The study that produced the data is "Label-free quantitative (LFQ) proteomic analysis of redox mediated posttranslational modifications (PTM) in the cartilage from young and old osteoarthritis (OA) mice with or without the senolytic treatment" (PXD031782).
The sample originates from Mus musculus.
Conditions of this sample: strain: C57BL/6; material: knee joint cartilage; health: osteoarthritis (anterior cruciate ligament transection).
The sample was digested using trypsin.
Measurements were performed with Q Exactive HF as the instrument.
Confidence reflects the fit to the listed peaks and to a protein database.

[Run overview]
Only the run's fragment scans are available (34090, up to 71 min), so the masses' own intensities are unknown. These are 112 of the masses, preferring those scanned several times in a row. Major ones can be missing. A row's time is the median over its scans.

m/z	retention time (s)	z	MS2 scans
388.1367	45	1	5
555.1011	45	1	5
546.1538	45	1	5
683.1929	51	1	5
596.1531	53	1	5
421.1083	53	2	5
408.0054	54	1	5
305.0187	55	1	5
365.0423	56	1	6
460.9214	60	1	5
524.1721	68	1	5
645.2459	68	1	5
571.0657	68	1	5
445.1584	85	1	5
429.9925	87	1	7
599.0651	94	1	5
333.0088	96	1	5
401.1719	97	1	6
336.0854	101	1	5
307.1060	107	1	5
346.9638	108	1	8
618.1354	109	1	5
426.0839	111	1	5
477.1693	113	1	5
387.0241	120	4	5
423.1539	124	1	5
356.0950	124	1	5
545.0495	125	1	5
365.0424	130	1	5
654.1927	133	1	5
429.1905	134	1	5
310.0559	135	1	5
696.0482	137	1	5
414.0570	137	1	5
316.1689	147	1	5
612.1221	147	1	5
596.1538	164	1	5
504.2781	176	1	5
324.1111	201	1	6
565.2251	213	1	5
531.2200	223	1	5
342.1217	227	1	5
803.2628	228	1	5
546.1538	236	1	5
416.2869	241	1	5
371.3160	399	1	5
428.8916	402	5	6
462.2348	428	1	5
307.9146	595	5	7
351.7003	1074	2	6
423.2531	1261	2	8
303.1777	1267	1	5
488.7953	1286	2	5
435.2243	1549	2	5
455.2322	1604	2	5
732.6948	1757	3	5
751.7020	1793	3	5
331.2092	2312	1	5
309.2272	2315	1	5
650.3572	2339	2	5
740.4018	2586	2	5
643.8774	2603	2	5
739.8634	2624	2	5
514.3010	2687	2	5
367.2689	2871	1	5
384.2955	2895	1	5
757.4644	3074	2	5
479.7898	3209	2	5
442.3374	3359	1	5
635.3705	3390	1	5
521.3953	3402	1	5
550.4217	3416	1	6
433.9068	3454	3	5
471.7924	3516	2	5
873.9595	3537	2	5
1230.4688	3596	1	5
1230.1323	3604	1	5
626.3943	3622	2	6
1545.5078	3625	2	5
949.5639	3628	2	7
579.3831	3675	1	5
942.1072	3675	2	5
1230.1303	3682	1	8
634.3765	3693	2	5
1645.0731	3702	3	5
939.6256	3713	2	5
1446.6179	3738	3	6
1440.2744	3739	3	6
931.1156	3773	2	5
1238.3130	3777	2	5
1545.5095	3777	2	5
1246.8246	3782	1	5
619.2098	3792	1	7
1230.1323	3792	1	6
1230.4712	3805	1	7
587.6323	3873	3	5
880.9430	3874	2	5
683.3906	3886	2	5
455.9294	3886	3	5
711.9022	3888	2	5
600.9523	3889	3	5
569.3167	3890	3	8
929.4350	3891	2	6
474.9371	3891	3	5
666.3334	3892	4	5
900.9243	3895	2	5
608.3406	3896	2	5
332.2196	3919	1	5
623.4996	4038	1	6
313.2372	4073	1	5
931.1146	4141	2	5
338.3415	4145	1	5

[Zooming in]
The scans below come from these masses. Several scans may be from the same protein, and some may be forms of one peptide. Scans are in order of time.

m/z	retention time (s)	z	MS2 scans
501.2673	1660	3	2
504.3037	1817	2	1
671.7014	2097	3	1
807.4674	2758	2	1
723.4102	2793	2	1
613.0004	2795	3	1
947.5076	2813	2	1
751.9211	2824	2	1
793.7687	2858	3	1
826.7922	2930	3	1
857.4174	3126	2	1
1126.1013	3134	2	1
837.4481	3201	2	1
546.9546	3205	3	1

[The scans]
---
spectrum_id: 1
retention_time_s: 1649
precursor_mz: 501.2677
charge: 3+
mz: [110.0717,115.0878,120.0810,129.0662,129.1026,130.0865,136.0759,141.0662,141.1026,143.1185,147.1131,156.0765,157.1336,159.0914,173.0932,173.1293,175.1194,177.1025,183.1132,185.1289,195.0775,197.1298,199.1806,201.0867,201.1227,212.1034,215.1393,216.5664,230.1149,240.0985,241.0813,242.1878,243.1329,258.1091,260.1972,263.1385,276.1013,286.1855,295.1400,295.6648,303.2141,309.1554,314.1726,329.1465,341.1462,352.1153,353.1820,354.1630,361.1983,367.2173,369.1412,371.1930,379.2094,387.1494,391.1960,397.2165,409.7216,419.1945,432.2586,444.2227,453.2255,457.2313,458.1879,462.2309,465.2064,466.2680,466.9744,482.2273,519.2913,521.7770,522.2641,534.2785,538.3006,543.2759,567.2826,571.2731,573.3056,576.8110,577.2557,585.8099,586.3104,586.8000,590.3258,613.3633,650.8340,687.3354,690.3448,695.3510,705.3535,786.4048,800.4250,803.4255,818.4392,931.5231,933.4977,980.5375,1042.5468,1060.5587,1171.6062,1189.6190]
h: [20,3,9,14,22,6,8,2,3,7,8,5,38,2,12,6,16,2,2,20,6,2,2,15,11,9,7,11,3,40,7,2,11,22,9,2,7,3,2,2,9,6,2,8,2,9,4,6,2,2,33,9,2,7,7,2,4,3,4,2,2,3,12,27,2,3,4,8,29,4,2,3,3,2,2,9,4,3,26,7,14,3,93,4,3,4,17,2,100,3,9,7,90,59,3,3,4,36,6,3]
Best match: (cam)-EAIAELEREKEK
Posterior probability: 65%
From: Plectin (Plec, Q9QXS1), if the peptide is right
Explained peaks: 129.1026 y1-H2O | 130.0865 y1-NH3 | 147.1131 y1 | 230.1149 a2 | 240.0985 b2-H2O | 258.1091 b2 | 314.1726 internal-IAE | 353.1820 b3-H2O | 371.1930 b3 | 409.7216 y6++ | 466.2680 y7++ | 521.7770 y8-H2O++ | 543.2759 a5 | 571.2731 b5 | 800.4250 y6-H2O | 818.4392 y6 | 931.5231 y7 | 1042.5468 y8-H2O | 1060.5587 y8

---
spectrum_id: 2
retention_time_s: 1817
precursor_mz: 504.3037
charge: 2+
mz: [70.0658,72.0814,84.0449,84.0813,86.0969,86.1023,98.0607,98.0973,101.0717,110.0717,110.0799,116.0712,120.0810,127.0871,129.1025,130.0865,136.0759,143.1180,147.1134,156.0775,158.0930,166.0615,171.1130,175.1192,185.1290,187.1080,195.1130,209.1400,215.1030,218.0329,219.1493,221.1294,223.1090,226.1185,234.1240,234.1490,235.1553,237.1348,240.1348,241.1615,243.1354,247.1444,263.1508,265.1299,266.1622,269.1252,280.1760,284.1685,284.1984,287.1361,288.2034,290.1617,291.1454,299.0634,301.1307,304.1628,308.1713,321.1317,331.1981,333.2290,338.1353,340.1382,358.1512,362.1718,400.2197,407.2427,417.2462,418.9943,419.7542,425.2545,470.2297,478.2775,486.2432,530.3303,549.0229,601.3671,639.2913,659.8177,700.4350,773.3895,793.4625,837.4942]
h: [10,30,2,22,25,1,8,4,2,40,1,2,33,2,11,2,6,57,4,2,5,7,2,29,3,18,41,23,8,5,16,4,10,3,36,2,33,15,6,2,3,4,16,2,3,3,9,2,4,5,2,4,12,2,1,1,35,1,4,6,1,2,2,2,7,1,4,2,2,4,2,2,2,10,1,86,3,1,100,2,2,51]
Best match: (cam)-LHVAILER
Posterior probability: 80%
From: Plectin (Plec, Q9QXS1), if the peptide is right
Explained peaks: 72.0814 immonium V | 84.0449 immonium E-H2O | 86.0969 immonium L/I | 110.0717 immonium H | 143.1180 a1 | 158.0930 y1-NH3 | 171.1130 b1 | 175.1192 y1 | 185.1290 internal-AI | 209.1400 internal-HV-CO | 237.1348 internal-HV | 243.1354 internal-LE | 280.1760 a2 | 284.1984 internal-VAI | 287.1361 y2-NH3 | 290.1617 b2-H2O | 304.1628 y2 | 308.1713 b2 | 400.2197 y3-NH3 | 407.2427 b3 | 417.2462 y3 | 478.2775 b4 | 530.3303 y4 | 601.3671 y5 | 700.4350 y6 | 837.4942 y7

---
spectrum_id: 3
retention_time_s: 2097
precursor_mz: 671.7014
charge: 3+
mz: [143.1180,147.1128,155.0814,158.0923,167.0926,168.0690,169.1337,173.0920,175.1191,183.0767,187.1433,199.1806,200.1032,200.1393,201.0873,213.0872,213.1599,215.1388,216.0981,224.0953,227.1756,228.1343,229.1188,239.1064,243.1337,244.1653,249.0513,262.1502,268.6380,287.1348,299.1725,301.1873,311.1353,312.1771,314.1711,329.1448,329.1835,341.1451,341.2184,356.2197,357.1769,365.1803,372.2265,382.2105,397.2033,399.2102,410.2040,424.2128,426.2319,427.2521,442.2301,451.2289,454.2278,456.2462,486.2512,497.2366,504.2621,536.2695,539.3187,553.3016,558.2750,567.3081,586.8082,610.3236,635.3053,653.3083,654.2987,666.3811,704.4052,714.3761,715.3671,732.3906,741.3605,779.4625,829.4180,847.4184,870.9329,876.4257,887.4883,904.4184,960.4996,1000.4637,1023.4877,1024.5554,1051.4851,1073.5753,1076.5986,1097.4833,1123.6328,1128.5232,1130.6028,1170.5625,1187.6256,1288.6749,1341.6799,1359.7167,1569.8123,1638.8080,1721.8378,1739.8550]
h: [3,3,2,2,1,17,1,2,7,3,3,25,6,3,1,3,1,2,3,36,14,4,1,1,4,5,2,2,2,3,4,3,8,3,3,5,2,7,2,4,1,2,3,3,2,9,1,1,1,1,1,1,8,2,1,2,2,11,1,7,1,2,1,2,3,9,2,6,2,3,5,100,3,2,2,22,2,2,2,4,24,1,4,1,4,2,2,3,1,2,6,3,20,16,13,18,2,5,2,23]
Best match: LLEAQVATGGIIDPVHSHR
Posterior probability: 99%
From: Plectin (Plec, Q9QXS1)
Explained peaks: 155.0814 internal-AT-H2O | 158.0923 y1-NH3 | 173.0920 internal-AT | 175.1191 y1 | 183.0767 internal-EA-H2O | 199.1806 a2 | 200.1032 internal-AQ | 200.1393 internal-QV-CO | 201.0873 internal-EA | 213.0872 internal-DP | 215.1388 internal-LE-CO | 216.0981 internal-TGG | 227.1756 b2 | 228.1343 internal-QV | 229.1188 internal-ID | 243.1337 internal-LE | 268.6380 y4++ | 287.1348 internal-ATGG | 299.1725 internal-AQV | 311.1353 internal-EAQ-H2O | 312.1771 y2 | 314.1711 internal-LEA | 329.1448 internal-EAQ | 329.1835 internal-VATG | 341.2184 internal-GGII | 356.2197 b3 | 399.2102 y3 | 424.2128 y7++ | 427.2521 b4 | 442.2301 internal-LEAQ | 536.2695 y4 | 553.3016 y16+++ | 558.2750 internal-PVHSH | 714.3761 y6-H2O | 715.3671 y6-NH3 | 732.3906 y6 | 847.4184 y7 | 960.4996 y8 | 1130.6028 y10 | 1187.6256 y11 | 1288.6749 y12 | 1359.7167 y13 | 1569.8123 y15-NH3

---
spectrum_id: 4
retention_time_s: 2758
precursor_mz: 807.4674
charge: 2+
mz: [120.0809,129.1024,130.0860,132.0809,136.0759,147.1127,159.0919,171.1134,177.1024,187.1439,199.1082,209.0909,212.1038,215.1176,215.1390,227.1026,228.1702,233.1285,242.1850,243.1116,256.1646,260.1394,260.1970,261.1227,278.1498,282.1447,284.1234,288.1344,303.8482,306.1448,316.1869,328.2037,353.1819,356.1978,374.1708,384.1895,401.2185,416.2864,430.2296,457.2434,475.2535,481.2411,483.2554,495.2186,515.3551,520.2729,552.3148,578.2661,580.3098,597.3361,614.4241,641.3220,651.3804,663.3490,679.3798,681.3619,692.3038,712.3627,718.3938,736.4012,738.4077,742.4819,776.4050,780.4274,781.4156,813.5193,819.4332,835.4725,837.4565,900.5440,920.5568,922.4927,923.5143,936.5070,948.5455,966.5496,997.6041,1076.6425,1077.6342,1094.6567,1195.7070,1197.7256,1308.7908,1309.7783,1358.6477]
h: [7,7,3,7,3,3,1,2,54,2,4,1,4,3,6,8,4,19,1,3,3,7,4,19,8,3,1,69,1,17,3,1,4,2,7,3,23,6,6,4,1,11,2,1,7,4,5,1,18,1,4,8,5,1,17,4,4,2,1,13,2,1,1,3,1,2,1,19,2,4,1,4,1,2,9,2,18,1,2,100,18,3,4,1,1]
Best match: (cam)-FTITPPSAQVVGVLK
Posterior probability: 75%
From: F-actin-capping protein subunit alpha (Capza1, Q3UJV2), if the peptide is right
Explained peaks: 120.0809 immonium F | 129.1024 y1-H2O | 130.0860 y1-NH3 | 147.1127 y1 | 171.1134 internal-TP-CO | 177.1024 a1 | 187.1439 internal-TI-CO | 199.1082 internal-TP | 215.1390 internal-TI | 242.1850 y2-H2O | 256.1646 internal-VVG | 260.1970 y2 | 278.1498 a2 | 282.1447 internal-PPS | 288.1344 b2-H2O | 306.1448 b2 | 316.1869 internal-TIT | 353.1819 internal-PPSA | 384.1895 internal-PSAQ | 401.2185 b3-H2O | 416.2864 y4 | 481.2411 internal-PPSAQ | 483.2554 internal-PSAQV | 515.3551 y5 | 520.2729 b4 | 580.3098 internal-PPSAQV | 614.4241 y6 | 742.4819 y7 | 813.5193 y8 | 900.5440 y9 | 997.6041 y10 | 1076.6425 y11-H2O | 1077.6342 y11-NH3 | 1094.6567 y11 | 1195.7070 y12 | 1308.7908 y13

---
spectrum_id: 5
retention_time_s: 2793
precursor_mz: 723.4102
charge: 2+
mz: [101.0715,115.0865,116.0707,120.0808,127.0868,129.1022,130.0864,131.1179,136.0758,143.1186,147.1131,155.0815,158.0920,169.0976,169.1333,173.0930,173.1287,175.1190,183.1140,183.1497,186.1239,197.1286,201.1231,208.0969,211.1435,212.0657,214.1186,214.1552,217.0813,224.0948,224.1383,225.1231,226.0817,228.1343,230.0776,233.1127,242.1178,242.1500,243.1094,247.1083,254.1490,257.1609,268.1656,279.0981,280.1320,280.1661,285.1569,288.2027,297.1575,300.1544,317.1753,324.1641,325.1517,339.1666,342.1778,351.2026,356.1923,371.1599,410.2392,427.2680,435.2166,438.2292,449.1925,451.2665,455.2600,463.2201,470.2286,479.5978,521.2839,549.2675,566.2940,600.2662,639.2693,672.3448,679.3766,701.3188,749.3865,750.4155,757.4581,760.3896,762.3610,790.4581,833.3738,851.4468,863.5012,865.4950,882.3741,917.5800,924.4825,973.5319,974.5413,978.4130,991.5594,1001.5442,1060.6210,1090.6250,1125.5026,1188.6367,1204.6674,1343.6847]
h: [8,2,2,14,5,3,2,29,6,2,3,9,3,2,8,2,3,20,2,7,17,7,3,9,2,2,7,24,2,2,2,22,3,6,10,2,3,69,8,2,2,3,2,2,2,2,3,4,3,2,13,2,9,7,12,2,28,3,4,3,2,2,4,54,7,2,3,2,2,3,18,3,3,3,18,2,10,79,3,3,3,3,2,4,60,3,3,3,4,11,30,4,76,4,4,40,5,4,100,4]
Best match: LQNVQIALDYLR
Posterior probability: 99%
From: Plectin (Plec, Q9QXS1)
Explained peaks: 101.0715 immonium Q | 136.0758 immonium Y | 158.0920 y1-NH3 | 175.1190 y1 | 186.1239 internal-NV-CO | 214.1186 internal-NV | 214.1552 a2 | 224.1383 b2-H2O | 225.1231 b2-NH3 | 228.1343 internal-VQ | 242.1500 b2 | 243.1094 internal-QN | 279.0981 internal-DY | 288.2027 y2 | 300.1544 internal-ALD | 339.1666 b3-NH3 | 342.1778 internal-QNV | 356.1923 b3 | 427.2680 a4 | 451.2665 y3 | 455.2600 b4 | 463.2201 internal-ALDY | 549.2675 y4-NH3 | 566.2940 y4 | 679.3766 y5 | 750.4155 y6 | 863.5012 y7 | 991.5594 y8 | 1090.6250 y9 | 1204.6674 y10

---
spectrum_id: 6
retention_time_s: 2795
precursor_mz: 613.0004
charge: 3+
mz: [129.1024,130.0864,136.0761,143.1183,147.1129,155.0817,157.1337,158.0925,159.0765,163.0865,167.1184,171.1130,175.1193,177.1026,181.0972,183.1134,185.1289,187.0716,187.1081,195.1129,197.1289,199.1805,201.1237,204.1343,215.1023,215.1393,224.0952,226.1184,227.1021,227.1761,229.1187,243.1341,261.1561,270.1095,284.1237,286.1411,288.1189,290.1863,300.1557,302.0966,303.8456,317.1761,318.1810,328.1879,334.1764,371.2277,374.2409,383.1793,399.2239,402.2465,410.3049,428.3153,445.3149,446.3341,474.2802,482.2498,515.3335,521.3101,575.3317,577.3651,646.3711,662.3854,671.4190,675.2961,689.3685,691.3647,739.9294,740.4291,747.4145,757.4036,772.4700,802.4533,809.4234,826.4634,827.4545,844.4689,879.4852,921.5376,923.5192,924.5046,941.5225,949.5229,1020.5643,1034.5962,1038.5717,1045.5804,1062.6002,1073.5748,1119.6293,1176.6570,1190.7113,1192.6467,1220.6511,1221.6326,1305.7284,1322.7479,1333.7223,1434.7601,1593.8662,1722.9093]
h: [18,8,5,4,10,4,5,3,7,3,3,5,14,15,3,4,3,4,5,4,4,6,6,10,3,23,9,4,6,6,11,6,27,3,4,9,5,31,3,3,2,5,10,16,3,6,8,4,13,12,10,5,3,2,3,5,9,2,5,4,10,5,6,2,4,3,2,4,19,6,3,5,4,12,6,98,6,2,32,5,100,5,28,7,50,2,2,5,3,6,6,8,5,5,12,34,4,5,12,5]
Best match: LDVAITGEPPPTATWLR
Posterior probability: 99%
From: Myosin-binding protein C, fast-type (Mybpc2, Q5XKE0)
Explained peaks: 143.1183 internal-VA-CO | 157.1337 internal-AI-CO | 158.0925 y1-NH3 | 159.0765 internal-TG | 167.1184 internal-PP-CO | 171.1130 internal-VA | 175.1193 y1 | 185.1289 internal-AI | 187.0716 internal-GE | 187.1081 internal-DV-CO | 195.1129 internal-PP | 197.1289 internal-IT-H2O | 201.1237 a2 | 215.1023 internal-DV | 215.1393 internal-IT | 227.1021 internal-EP | 229.1187 b2 | 270.1095 internal-TGE-H2O | 284.1237 internal-GEP | 286.1411 internal-DVA | 288.1189 internal-TGE | 328.1879 b3 | 371.2277 a4 | 399.2239 b4 | 474.2802 y3 | 575.3317 y4 | 646.3711 y5 | 747.4145 y6 | 826.4634 y7-H2O | 844.4689 y7 | 923.5192 y8-H2O | 924.5046 y8-NH3 | 941.5225 y8 | 1020.5643 y9-H2O | 1038.5717 y9

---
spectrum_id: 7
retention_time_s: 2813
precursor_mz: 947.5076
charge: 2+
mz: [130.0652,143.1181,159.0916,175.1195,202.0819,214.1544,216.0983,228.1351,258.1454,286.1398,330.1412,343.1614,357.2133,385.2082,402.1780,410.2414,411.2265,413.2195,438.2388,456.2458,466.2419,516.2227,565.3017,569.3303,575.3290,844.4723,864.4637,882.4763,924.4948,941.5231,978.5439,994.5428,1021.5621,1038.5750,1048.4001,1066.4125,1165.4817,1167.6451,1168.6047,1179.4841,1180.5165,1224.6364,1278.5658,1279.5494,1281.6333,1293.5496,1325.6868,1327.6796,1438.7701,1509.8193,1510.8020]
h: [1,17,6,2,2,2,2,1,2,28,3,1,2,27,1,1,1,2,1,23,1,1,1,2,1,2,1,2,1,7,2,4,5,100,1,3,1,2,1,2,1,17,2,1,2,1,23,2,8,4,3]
Relative to scan 6, this peptide measures about 57.02 Da heavier. Recurring here: that scan's y1, y4, y7, y8 and y9. Shifted by that mass: that scan's b2 to 286.1398, b3 to 385.2082, b4 to 456.2458.
Best match: (cam)-LDVAITGEPPPTATWLR
Posterior probability: 70%
From: Myosin-binding protein C, fast-type (Mybpc2, Q5XKE0), if the peptide is right
Explained peaks: 143.1181 a1 | 159.0916 immonium W | 175.1195 y1 | 258.1454 a2 | 286.1398 b2 | 357.2133 a3 | 385.2082 b3 | 438.2388 b4-H2O | 456.2458 b4 | 565.3017 internal-PPPTAT | 569.3303 b5 | 575.3290 y4 | 844.4723 y7 | 924.4948 y8-NH3 | 941.5231 y8 | 1038.5750 y9 | 1224.6364 y11 | 1325.6868 y12 | 1438.7701 y13 | 1509.8193 y14

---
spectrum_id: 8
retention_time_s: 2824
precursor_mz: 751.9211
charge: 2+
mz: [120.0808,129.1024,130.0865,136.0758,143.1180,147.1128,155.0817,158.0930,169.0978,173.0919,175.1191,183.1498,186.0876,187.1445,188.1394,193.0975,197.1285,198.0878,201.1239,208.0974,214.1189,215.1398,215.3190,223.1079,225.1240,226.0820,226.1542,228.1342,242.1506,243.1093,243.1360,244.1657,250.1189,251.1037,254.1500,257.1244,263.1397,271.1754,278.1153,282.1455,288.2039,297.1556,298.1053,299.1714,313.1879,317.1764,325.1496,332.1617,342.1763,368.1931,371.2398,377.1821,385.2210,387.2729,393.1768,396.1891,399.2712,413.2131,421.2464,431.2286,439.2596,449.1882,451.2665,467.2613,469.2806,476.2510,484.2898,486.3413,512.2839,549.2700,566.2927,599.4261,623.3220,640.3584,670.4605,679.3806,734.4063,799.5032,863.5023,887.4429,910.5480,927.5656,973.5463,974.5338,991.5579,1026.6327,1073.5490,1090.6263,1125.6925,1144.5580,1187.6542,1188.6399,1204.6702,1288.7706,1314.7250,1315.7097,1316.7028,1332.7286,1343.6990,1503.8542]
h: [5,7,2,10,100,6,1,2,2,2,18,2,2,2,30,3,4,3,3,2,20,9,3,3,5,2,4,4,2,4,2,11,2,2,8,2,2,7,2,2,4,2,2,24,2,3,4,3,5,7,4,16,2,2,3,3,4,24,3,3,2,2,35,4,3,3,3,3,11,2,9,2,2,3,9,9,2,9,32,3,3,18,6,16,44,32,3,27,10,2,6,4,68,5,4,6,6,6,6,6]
Against scan 5, this peptide measures about 57.02 Da heavier. The peaks in common include that scan's y2, y3, y4, y5, y7, y8, y9 and y10. Shifted by that mass: scan 5's b2 to 299.1714, b3 to 413.2131, b4 to 512.2839.
Best match: (cam)-LQNVQIALDYLR
Posterior probability: 80%
From: Plectin (Plec, Q9QXS1), if the peptide is right
Explained peaks: 136.0758 immonium Y | 143.1180 a1 | 158.0930 y1-NH3 | 175.1191 y1 | 214.1189 internal-NV | 228.1342 internal-VQ | 242.1506 internal-QI | 243.1093 internal-QN | 271.1754 a2 | 282.1455 b2-NH3 | 288.2039 y2 | 299.1714 b2 | 313.1879 internal-QIA | 342.1763 internal-QNV | 385.2210 a3 | 396.1891 b3-NH3 | 413.2131 b3 | 451.2665 y3 | 484.2898 a4 | 512.2839 b4 | 549.2700 y4-NH3 | 566.2927 y4 | 679.3806 y5 | 863.5023 y7 | 973.5463 y8-H2O | 974.5338 y8-NH3 | 991.5579 y8 | 1090.6263 y9 | 1187.6542 y10-NH3 | 1204.6702 y10 | 1314.7250 y11-H2O | 1315.7097 y11-NH3 | 1316.7028 y11-NH3 13C | 1332.7286 y11

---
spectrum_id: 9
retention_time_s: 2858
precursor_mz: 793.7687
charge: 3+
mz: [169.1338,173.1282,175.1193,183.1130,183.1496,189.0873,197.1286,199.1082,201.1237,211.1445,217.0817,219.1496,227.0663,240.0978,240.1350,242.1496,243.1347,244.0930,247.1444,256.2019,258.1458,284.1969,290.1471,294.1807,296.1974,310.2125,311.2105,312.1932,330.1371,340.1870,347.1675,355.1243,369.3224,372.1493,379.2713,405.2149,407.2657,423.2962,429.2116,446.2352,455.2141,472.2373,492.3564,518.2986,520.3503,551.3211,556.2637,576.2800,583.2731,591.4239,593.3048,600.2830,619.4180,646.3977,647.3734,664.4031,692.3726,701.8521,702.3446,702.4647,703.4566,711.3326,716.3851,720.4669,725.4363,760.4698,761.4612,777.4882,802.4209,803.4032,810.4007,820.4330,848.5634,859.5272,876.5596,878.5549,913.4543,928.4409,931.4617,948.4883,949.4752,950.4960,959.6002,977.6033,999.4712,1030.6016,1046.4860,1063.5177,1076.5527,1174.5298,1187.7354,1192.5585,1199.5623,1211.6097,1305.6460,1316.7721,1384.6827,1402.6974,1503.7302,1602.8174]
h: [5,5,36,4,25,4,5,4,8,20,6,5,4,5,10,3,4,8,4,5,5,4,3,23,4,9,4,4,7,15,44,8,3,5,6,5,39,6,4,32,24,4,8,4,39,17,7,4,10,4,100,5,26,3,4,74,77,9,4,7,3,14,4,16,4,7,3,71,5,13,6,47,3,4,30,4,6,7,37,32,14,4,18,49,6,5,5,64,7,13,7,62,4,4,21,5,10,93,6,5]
Best match: KEPPVLIVTPLEDQQVFVGDR
Posterior probability: 99%
From: Myosin-binding protein C, fast-type (Mybpc2, Q5XKE0)
Explained peaks: 169.1338 internal-PV-CO | 173.1282 internal-VT-CO | 175.1193 y1 | 183.1130 internal-VT-H2O | 183.1496 internal-PL-CO | 197.1286 internal-PV | 199.1082 internal-TP | 201.1237 internal-VT | 211.1445 internal-PL | 219.1496 internal-VF-CO | 240.1350 b2-H2O | 243.1347 internal-LE | 244.0930 internal-DQ | 247.1444 internal-VF | 258.1458 b2 | 290.1471 y2 | 294.1807 internal-PPV | 310.2125 internal-PVL | 312.1932 internal-TPL | 330.1371 y3-NH3 | 340.1870 internal-PLE | 347.1675 y3 | 372.1493 internal-DQQ | 407.2657 internal-PPVL | 423.2962 internal-PVLI | 429.2116 y4-NH3 | 446.2352 y4 | 455.2141 internal-PLED | 520.3503 internal-PPVLI | 551.3211 b5 | 576.2800 y5-NH3 | 583.2731 internal-PLEDQ | 593.3048 y5 | 619.4180 internal-PPVLIV | 646.3977 b6-H2O | 647.3734 b6-NH3 | 664.4031 b6 | 692.3726 y6 | 701.8521 y12++ | 711.3326 internal-PLEDQQ | 777.4882 b7 | 802.4209 y7-H2O | 803.4032 y7-NH3 | 820.4330 y7 | 848.5634 a8 | 859.5272 b8-NH3 | 876.5596 b8 | 931.4617 y8-NH3 | 948.4883 y8 | 959.6002 b9-H2O | 977.6033 b9 | 1046.4860 y9-NH3 | 1063.5177 y9 | 1187.7354 b11 | 1192.5585 y10 | 1305.6460 y11 | 1316.7721 b12 | 1384.6827 y12-H2O | 1402.6974 y12 | 1602.8174 y14

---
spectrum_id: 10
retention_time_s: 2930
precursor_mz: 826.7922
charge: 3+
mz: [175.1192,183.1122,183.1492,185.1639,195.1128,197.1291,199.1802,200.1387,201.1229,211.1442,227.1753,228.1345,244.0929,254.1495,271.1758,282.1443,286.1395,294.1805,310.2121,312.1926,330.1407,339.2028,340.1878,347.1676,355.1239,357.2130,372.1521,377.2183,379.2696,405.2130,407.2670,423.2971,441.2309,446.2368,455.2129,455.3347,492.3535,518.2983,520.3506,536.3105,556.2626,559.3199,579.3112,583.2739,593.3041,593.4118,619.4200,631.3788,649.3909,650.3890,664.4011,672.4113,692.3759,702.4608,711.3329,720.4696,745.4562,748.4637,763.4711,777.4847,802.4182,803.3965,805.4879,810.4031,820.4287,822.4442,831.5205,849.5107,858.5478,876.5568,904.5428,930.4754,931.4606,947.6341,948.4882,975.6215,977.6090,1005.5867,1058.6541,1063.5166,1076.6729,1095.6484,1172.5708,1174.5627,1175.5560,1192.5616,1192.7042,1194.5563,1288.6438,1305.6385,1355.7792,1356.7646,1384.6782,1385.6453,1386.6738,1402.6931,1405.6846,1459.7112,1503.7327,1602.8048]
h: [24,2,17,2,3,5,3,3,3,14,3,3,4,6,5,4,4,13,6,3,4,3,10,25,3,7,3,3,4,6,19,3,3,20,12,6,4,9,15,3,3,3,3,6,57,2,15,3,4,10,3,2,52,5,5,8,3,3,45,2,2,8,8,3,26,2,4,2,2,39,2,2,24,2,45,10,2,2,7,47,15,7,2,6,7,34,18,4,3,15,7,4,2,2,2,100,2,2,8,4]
Relative to scan 9, the neutral mass is about 99.07 Da heavier. The peaks in common include scan 9's y6, y7, y8, y9, y10, y11, y12 and y14. Moved by the same mass: scan 9's b2 to 357.2130 (b3 here), b5 to 650.3890 (b6 here), b6 to 763.4711 (b7 here), b7 to 876.5568 (b8 here), b8 to 975.6215 (b9 here).
Best match: VKEPPVLIVTPLEDQQVFVGDR
Posterior probability: 99%
From: Myosin-binding protein C, fast-type (Mybpc2, Q5XKE0)
Explained peaks: 175.1192 y1 | 183.1122 internal-VT-H2O | 195.1128 internal-PP | 197.1291 internal-PV | 199.1802 internal-LI-CO | 200.1387 internal-QV-CO | 201.1229 internal-VT | 211.1442 b2-NH3 | 227.1753 internal-LI | 228.1345 internal-QV | 244.0929 internal-DQ | 294.1805 internal-PPV | 310.2121 internal-PVL | 312.1926 internal-TPL | 330.1407 y3-NH3 | 339.2028 b3-H2O | 340.1878 b3-NH3 | 347.1676 y3 | 357.2130 b3 | 372.1521 internal-DQQ | 407.2670 internal-PPVL | 423.2971 internal-PVLI | 441.2309 internal-TPLE | 446.2368 y4 | 455.2129 internal-PLED | 520.3506 internal-PPVLI | 583.2739 internal-PLEDQ | 593.3041 y5 | 619.4200 internal-PPVLIV | 650.3890 b6 | 692.3759 y6 | 711.3329 internal-PLEDQQ | 745.4562 b7-H2O | 763.4711 b7 | 802.4182 y7-H2O | 803.3965 y7-NH3 | 820.4287 y7 | 858.5478 b8-H2O | 876.5568 b8 | 930.4754 y8-H2O | 931.4606 y8-NH3 | 947.6341 a9 | 948.4882 y8 | 975.6215 b9 | 1058.6541 b10-H2O | 1063.5166 y9 | 1076.6729 b10 | 1174.5627 y10-H2O | 1175.5560 y10-H2O 13C | 1192.5616 y10 | 1305.6385 y11 | 1384.6782 y12-H2O | 1402.6931 y12 | 1503.7327 y13 | 1602.8048 y14

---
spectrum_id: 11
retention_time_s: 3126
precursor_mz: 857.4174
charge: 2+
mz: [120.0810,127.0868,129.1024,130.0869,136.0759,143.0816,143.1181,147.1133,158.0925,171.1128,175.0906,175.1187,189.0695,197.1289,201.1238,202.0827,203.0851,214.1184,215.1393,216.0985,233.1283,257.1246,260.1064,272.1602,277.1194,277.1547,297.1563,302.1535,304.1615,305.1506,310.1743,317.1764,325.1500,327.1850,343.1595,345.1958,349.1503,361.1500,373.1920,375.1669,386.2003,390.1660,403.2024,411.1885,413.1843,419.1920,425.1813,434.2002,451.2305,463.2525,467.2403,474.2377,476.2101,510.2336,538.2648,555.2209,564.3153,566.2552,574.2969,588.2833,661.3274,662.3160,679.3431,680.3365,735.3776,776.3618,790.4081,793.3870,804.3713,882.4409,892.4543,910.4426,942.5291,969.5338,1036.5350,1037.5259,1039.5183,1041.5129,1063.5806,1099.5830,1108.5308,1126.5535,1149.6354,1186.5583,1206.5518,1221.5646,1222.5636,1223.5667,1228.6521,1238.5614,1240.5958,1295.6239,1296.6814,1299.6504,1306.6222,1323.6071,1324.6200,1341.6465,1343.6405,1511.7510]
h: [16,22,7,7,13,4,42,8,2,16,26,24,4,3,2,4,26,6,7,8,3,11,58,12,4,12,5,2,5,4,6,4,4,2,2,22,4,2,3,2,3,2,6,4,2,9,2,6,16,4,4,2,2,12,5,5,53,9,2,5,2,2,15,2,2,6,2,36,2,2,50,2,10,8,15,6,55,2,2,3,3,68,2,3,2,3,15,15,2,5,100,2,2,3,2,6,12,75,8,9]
Best match: ATGIMNSFVNDIFER
Posterior probability: 99%
From: a variant or close relative of Histone H2B type 1-C/E/G (H2bc4, Q6ZWY9)
Explained peaks: 120.0810 immonium F | 143.1181 internal-GI-CO | 158.0925 y1-NH3 | 171.1128 internal-GI | 175.1187 y1 | 202.0827 internal-NS | 214.1184 internal-VN | 272.1602 internal-TGI | 277.1194 internal-FE | 302.1535 internal-GIM | 304.1615 y2 | 343.1595 internal-NDI | 349.1503 internal-NSF | 403.2024 internal-TGIM | 434.2002 y3-NH3 | 451.2305 y3 | 474.2377 b5 | 564.3153 y4 | 588.2833 b6 | 661.3274 y5-H2O | 662.3160 y5-NH3 | 679.3431 y5 | 776.3618 y6-NH3 | 793.3870 y6 | 804.3713 b8-H2O | 892.4543 y7 | 1039.5183 y8 | 1126.5535 y9 | 1223.5667 y10-NH3 | 1240.5958 y10

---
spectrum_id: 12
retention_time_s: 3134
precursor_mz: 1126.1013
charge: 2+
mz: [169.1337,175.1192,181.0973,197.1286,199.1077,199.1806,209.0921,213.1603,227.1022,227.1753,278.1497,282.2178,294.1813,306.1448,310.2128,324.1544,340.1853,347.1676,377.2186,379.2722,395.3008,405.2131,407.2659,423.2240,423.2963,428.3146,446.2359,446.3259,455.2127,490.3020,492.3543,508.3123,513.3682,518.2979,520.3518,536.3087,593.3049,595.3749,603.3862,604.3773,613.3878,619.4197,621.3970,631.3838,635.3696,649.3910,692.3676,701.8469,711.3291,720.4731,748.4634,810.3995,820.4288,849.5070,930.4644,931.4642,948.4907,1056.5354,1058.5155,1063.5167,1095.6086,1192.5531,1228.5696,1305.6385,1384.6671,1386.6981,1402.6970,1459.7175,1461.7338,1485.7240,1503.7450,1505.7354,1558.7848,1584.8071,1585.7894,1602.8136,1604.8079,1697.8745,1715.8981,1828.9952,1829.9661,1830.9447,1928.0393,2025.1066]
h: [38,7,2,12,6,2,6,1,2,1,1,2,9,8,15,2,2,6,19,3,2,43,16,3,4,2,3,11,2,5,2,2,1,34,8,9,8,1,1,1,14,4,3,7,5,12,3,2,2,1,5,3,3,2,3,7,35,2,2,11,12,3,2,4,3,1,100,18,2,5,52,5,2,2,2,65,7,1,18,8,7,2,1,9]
Against scan 9, this peptide measures about 128.10 Da lighter. Recurring here: that scan's y7, y8, y9, y10, y11, y12, y12++ and y14. Shifted by that mass: scan 9's b5 to 423.2240 (b4 here), b6 to 536.3087 (b5 here), b7 to 649.3910 (b6 here), b8 to 748.4634 (b7 here), b9 to 849.5070 (b8 here).
Best match: EPPVLIVTPLEDQQVFVGDR
Posterior probability: 99%
From: Myosin-binding protein C, fast-type (Mybpc2, Q5XKE0)
Explained peaks: 169.1337 internal-PV-CO | 175.1192 y1 | 197.1286 internal-PV | 199.1077 a2 | 199.1806 internal-LI-CO | 209.0921 b2-H2O | 213.1603 internal-VL | 227.1022 b2 | 227.1753 internal-LI | 294.1813 internal-PPV | 306.1448 b3-H2O | 310.2128 internal-PVL | 324.1544 b3 | 340.1853 internal-PLE | 347.1676 y3 | 405.2131 b4-H2O | 407.2659 internal-PPVL | 423.2240 b4 | 423.2963 internal-PVLI | 446.2359 y4 | 455.2127 internal-PLED | 508.3123 a5 | 518.2979 b5-H2O | 520.3518 internal-PPVLI | 536.3087 b5 | 593.3049 y5 | 619.4197 internal-PPVLIV | 621.3970 a6 | 631.3838 b6-H2O | 649.3910 b6 | 692.3676 y6 | 701.8469 y12++ | 711.3291 internal-PLEDQQ | 748.4634 b7 | 820.4288 y7 | 849.5070 b8 | 931.4642 y8-NH3 | 948.4907 y8 | 1063.5167 y9 | 1192.5531 y10 | 1305.6385 y11 | 1402.6970 y12 | 1485.7240 y13-H2O | 1503.7450 y13 | 1584.8071 y14-H2O | 1585.7894 y14-NH3 | 1602.8136 y14 | 1697.8745 y15-H2O | 1715.8981 y15 | 1828.9952 y16 | 1928.0393 y17 | 2025.1066 y18

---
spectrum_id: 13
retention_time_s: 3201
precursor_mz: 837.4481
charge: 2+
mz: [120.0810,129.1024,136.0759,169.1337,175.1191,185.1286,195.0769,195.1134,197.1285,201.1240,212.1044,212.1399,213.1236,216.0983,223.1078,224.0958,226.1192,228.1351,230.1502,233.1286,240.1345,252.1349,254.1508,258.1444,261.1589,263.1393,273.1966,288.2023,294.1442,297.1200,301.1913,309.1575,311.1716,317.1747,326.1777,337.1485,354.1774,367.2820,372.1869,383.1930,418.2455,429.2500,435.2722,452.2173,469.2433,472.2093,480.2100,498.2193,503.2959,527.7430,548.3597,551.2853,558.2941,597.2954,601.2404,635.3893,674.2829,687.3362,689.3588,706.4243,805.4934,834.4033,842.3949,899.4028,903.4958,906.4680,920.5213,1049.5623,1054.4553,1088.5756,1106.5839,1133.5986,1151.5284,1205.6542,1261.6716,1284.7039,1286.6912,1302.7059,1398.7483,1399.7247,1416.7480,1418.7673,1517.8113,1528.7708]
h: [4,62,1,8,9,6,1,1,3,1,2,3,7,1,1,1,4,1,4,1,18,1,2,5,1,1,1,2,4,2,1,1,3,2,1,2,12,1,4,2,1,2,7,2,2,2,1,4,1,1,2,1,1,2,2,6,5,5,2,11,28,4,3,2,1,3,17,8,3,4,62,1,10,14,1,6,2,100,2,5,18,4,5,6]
Best match: (cam)-VTNPVGEDVASIFLR
Posterior probability: 70%
From: Myosin-binding protein C, fast-type (Mybpc2, Q5XKE0), if the peptide is right
Explained peaks: 120.0810 immonium F | 129.1024 a1 | 169.1337 internal-PV-CO | 175.1191 y1 | 197.1285 internal-PV | 201.1240 internal-SI | 212.1044 internal-NP | 216.0983 internal-TN | 230.1502 a2 | 240.1345 b2-H2O | 254.1508 internal-PVG | 258.1444 b2 | 261.1589 internal-IF | 288.2023 y2 | 311.1716 internal-NPV | 354.1774 b3-H2O | 372.1869 b3 | 383.1930 internal-PVGE | 418.2455 y3-NH3 | 435.2722 y3 | 452.2173 b4-NH3 | 469.2433 b4 | 498.2193 internal-PVGED | 548.3597 y4 | 551.2853 b5-NH3 | 635.3893 y5 | 706.4243 y6 | 805.4934 y7 | 903.4958 y8-NH3 | 920.5213 y8 | 1049.5623 y9 | 1088.5756 y10-H2O | 1106.5839 y10 | 1205.6542 y11 | 1284.7039 y12-H2O | 1302.7059 y12 | 1398.7483 y13-H2O | 1399.7247 y13-NH3 | 1416.7480 y13

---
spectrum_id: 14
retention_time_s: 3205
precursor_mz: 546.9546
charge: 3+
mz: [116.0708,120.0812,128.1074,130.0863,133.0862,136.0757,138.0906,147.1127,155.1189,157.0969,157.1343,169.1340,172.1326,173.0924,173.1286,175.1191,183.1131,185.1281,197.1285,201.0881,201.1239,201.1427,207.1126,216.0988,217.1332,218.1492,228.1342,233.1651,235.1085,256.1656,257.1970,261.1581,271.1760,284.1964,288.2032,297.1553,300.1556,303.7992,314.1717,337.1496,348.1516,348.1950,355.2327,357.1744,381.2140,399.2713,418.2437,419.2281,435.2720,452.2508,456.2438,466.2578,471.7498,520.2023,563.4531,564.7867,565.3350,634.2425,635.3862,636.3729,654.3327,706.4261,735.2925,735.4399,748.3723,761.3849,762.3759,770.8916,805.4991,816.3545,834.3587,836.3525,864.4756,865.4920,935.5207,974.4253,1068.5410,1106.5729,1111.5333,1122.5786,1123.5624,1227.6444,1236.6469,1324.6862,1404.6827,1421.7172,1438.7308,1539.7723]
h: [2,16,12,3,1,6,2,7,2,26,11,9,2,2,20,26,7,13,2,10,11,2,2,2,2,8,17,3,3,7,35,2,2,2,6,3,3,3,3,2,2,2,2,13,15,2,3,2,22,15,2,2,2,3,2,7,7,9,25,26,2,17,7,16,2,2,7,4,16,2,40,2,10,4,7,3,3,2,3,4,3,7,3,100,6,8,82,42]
Best match: VTNPVGEDVASIFLR and a sodium ion in place of a proton (+21.982 Da), position not fixed by the fragments
Posterior probability: 90%
From: Myosin-binding protein C, fast-type (Mybpc2, Q5XKE0)
Explained peaks: 120.0812 immonium F | 157.0969 internal-VG | 169.1340 internal-PV-CO | 173.1286 a2 | 175.1191 y1 | 183.1131 b2-H2O | 197.1285 internal-PV | 201.1239 b2 | 216.0988 internal-TN | 233.1651 internal-IF-CO | 261.1581 internal-IF | 271.1760 y2-NH3 | 288.2032 y2 | 297.1553 b3-H2O | 348.1950 internal-SIF | 418.2437 y3-NH3 | 419.2281 internal-ASIF | 435.2720 y3 | 471.7498 y8++ | 520.2023 internal-PVGED(na) | 564.7867 y10++ | 635.3862 y5 | 654.3327 y12-NH3++ | 706.4261 y6 | 761.3849 y14-H2O++ | 805.4991 y7 | 816.3545 b8-H2O | 834.3587 b8 | 1111.5333 y10-NH3 | 1227.6444 y11 | 1324.6862 y12 | 1421.7172 y13-NH3 | 1438.7308 y13 | 1539.7723 y14

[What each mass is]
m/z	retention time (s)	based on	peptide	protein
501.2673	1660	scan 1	(cam)-EAIAELEREKEK (uncertain)	Plec, if the peptide is right
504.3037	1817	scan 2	(cam)-LHVAILER (uncertain)	Plec, if the peptide is right
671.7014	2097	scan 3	LLEAQVATGGIIDPVHSHR	Plec
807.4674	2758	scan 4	(cam)-FTITPPSAQVVGVLK (uncertain)	Capza1, if the peptide is right
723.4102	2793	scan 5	LQNVQIALDYLR	Plec
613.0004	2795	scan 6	LDVAITGEPPPTATWLR	Mybpc2
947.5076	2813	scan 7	(cam)-LDVAITGEPPPTATWLR (uncertain)	Mybpc2, if the peptide is right
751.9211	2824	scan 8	(cam)-LQNVQIALDYLR (uncertain)	Plec, if the peptide is right
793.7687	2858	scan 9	KEPPVLIVTPLEDQQVFVGDR	Mybpc2
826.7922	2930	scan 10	VKEPPVLIVTPLEDQQVFVGDR	Mybpc2
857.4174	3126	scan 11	ATGIMNSFVNDIFER	a variant or close relative of H2bc4
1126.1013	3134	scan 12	EPPVLIVTPLEDQQVFVGDR	Mybpc2
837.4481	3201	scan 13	(cam)-VTNPVGEDVASIFLR (uncertain)	Mybpc2, if the peptide is right
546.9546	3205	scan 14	VTNPVGEDVASIFLR with a sodium ion in place of a proton (+21.982 Da); the site is not settled	Mybpc2

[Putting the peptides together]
- Scans 3 and 5: 2 peptides of Plectin (Plec, Q9QXS1). These scans cover residues 248-259 and 3608-3626 of its 4691 residues. Scans 1, 2 and 8 may belong here too.
- Scans 6, 9, 10, 12 and 14: 5 peptides of Myosin-binding protein C, fast-type (Mybpc2, Q5XKE0). These scans cover residues 336-357, 559-575 and 615-629 of its 1136 residues. Scans 7 and 13 may belong here too.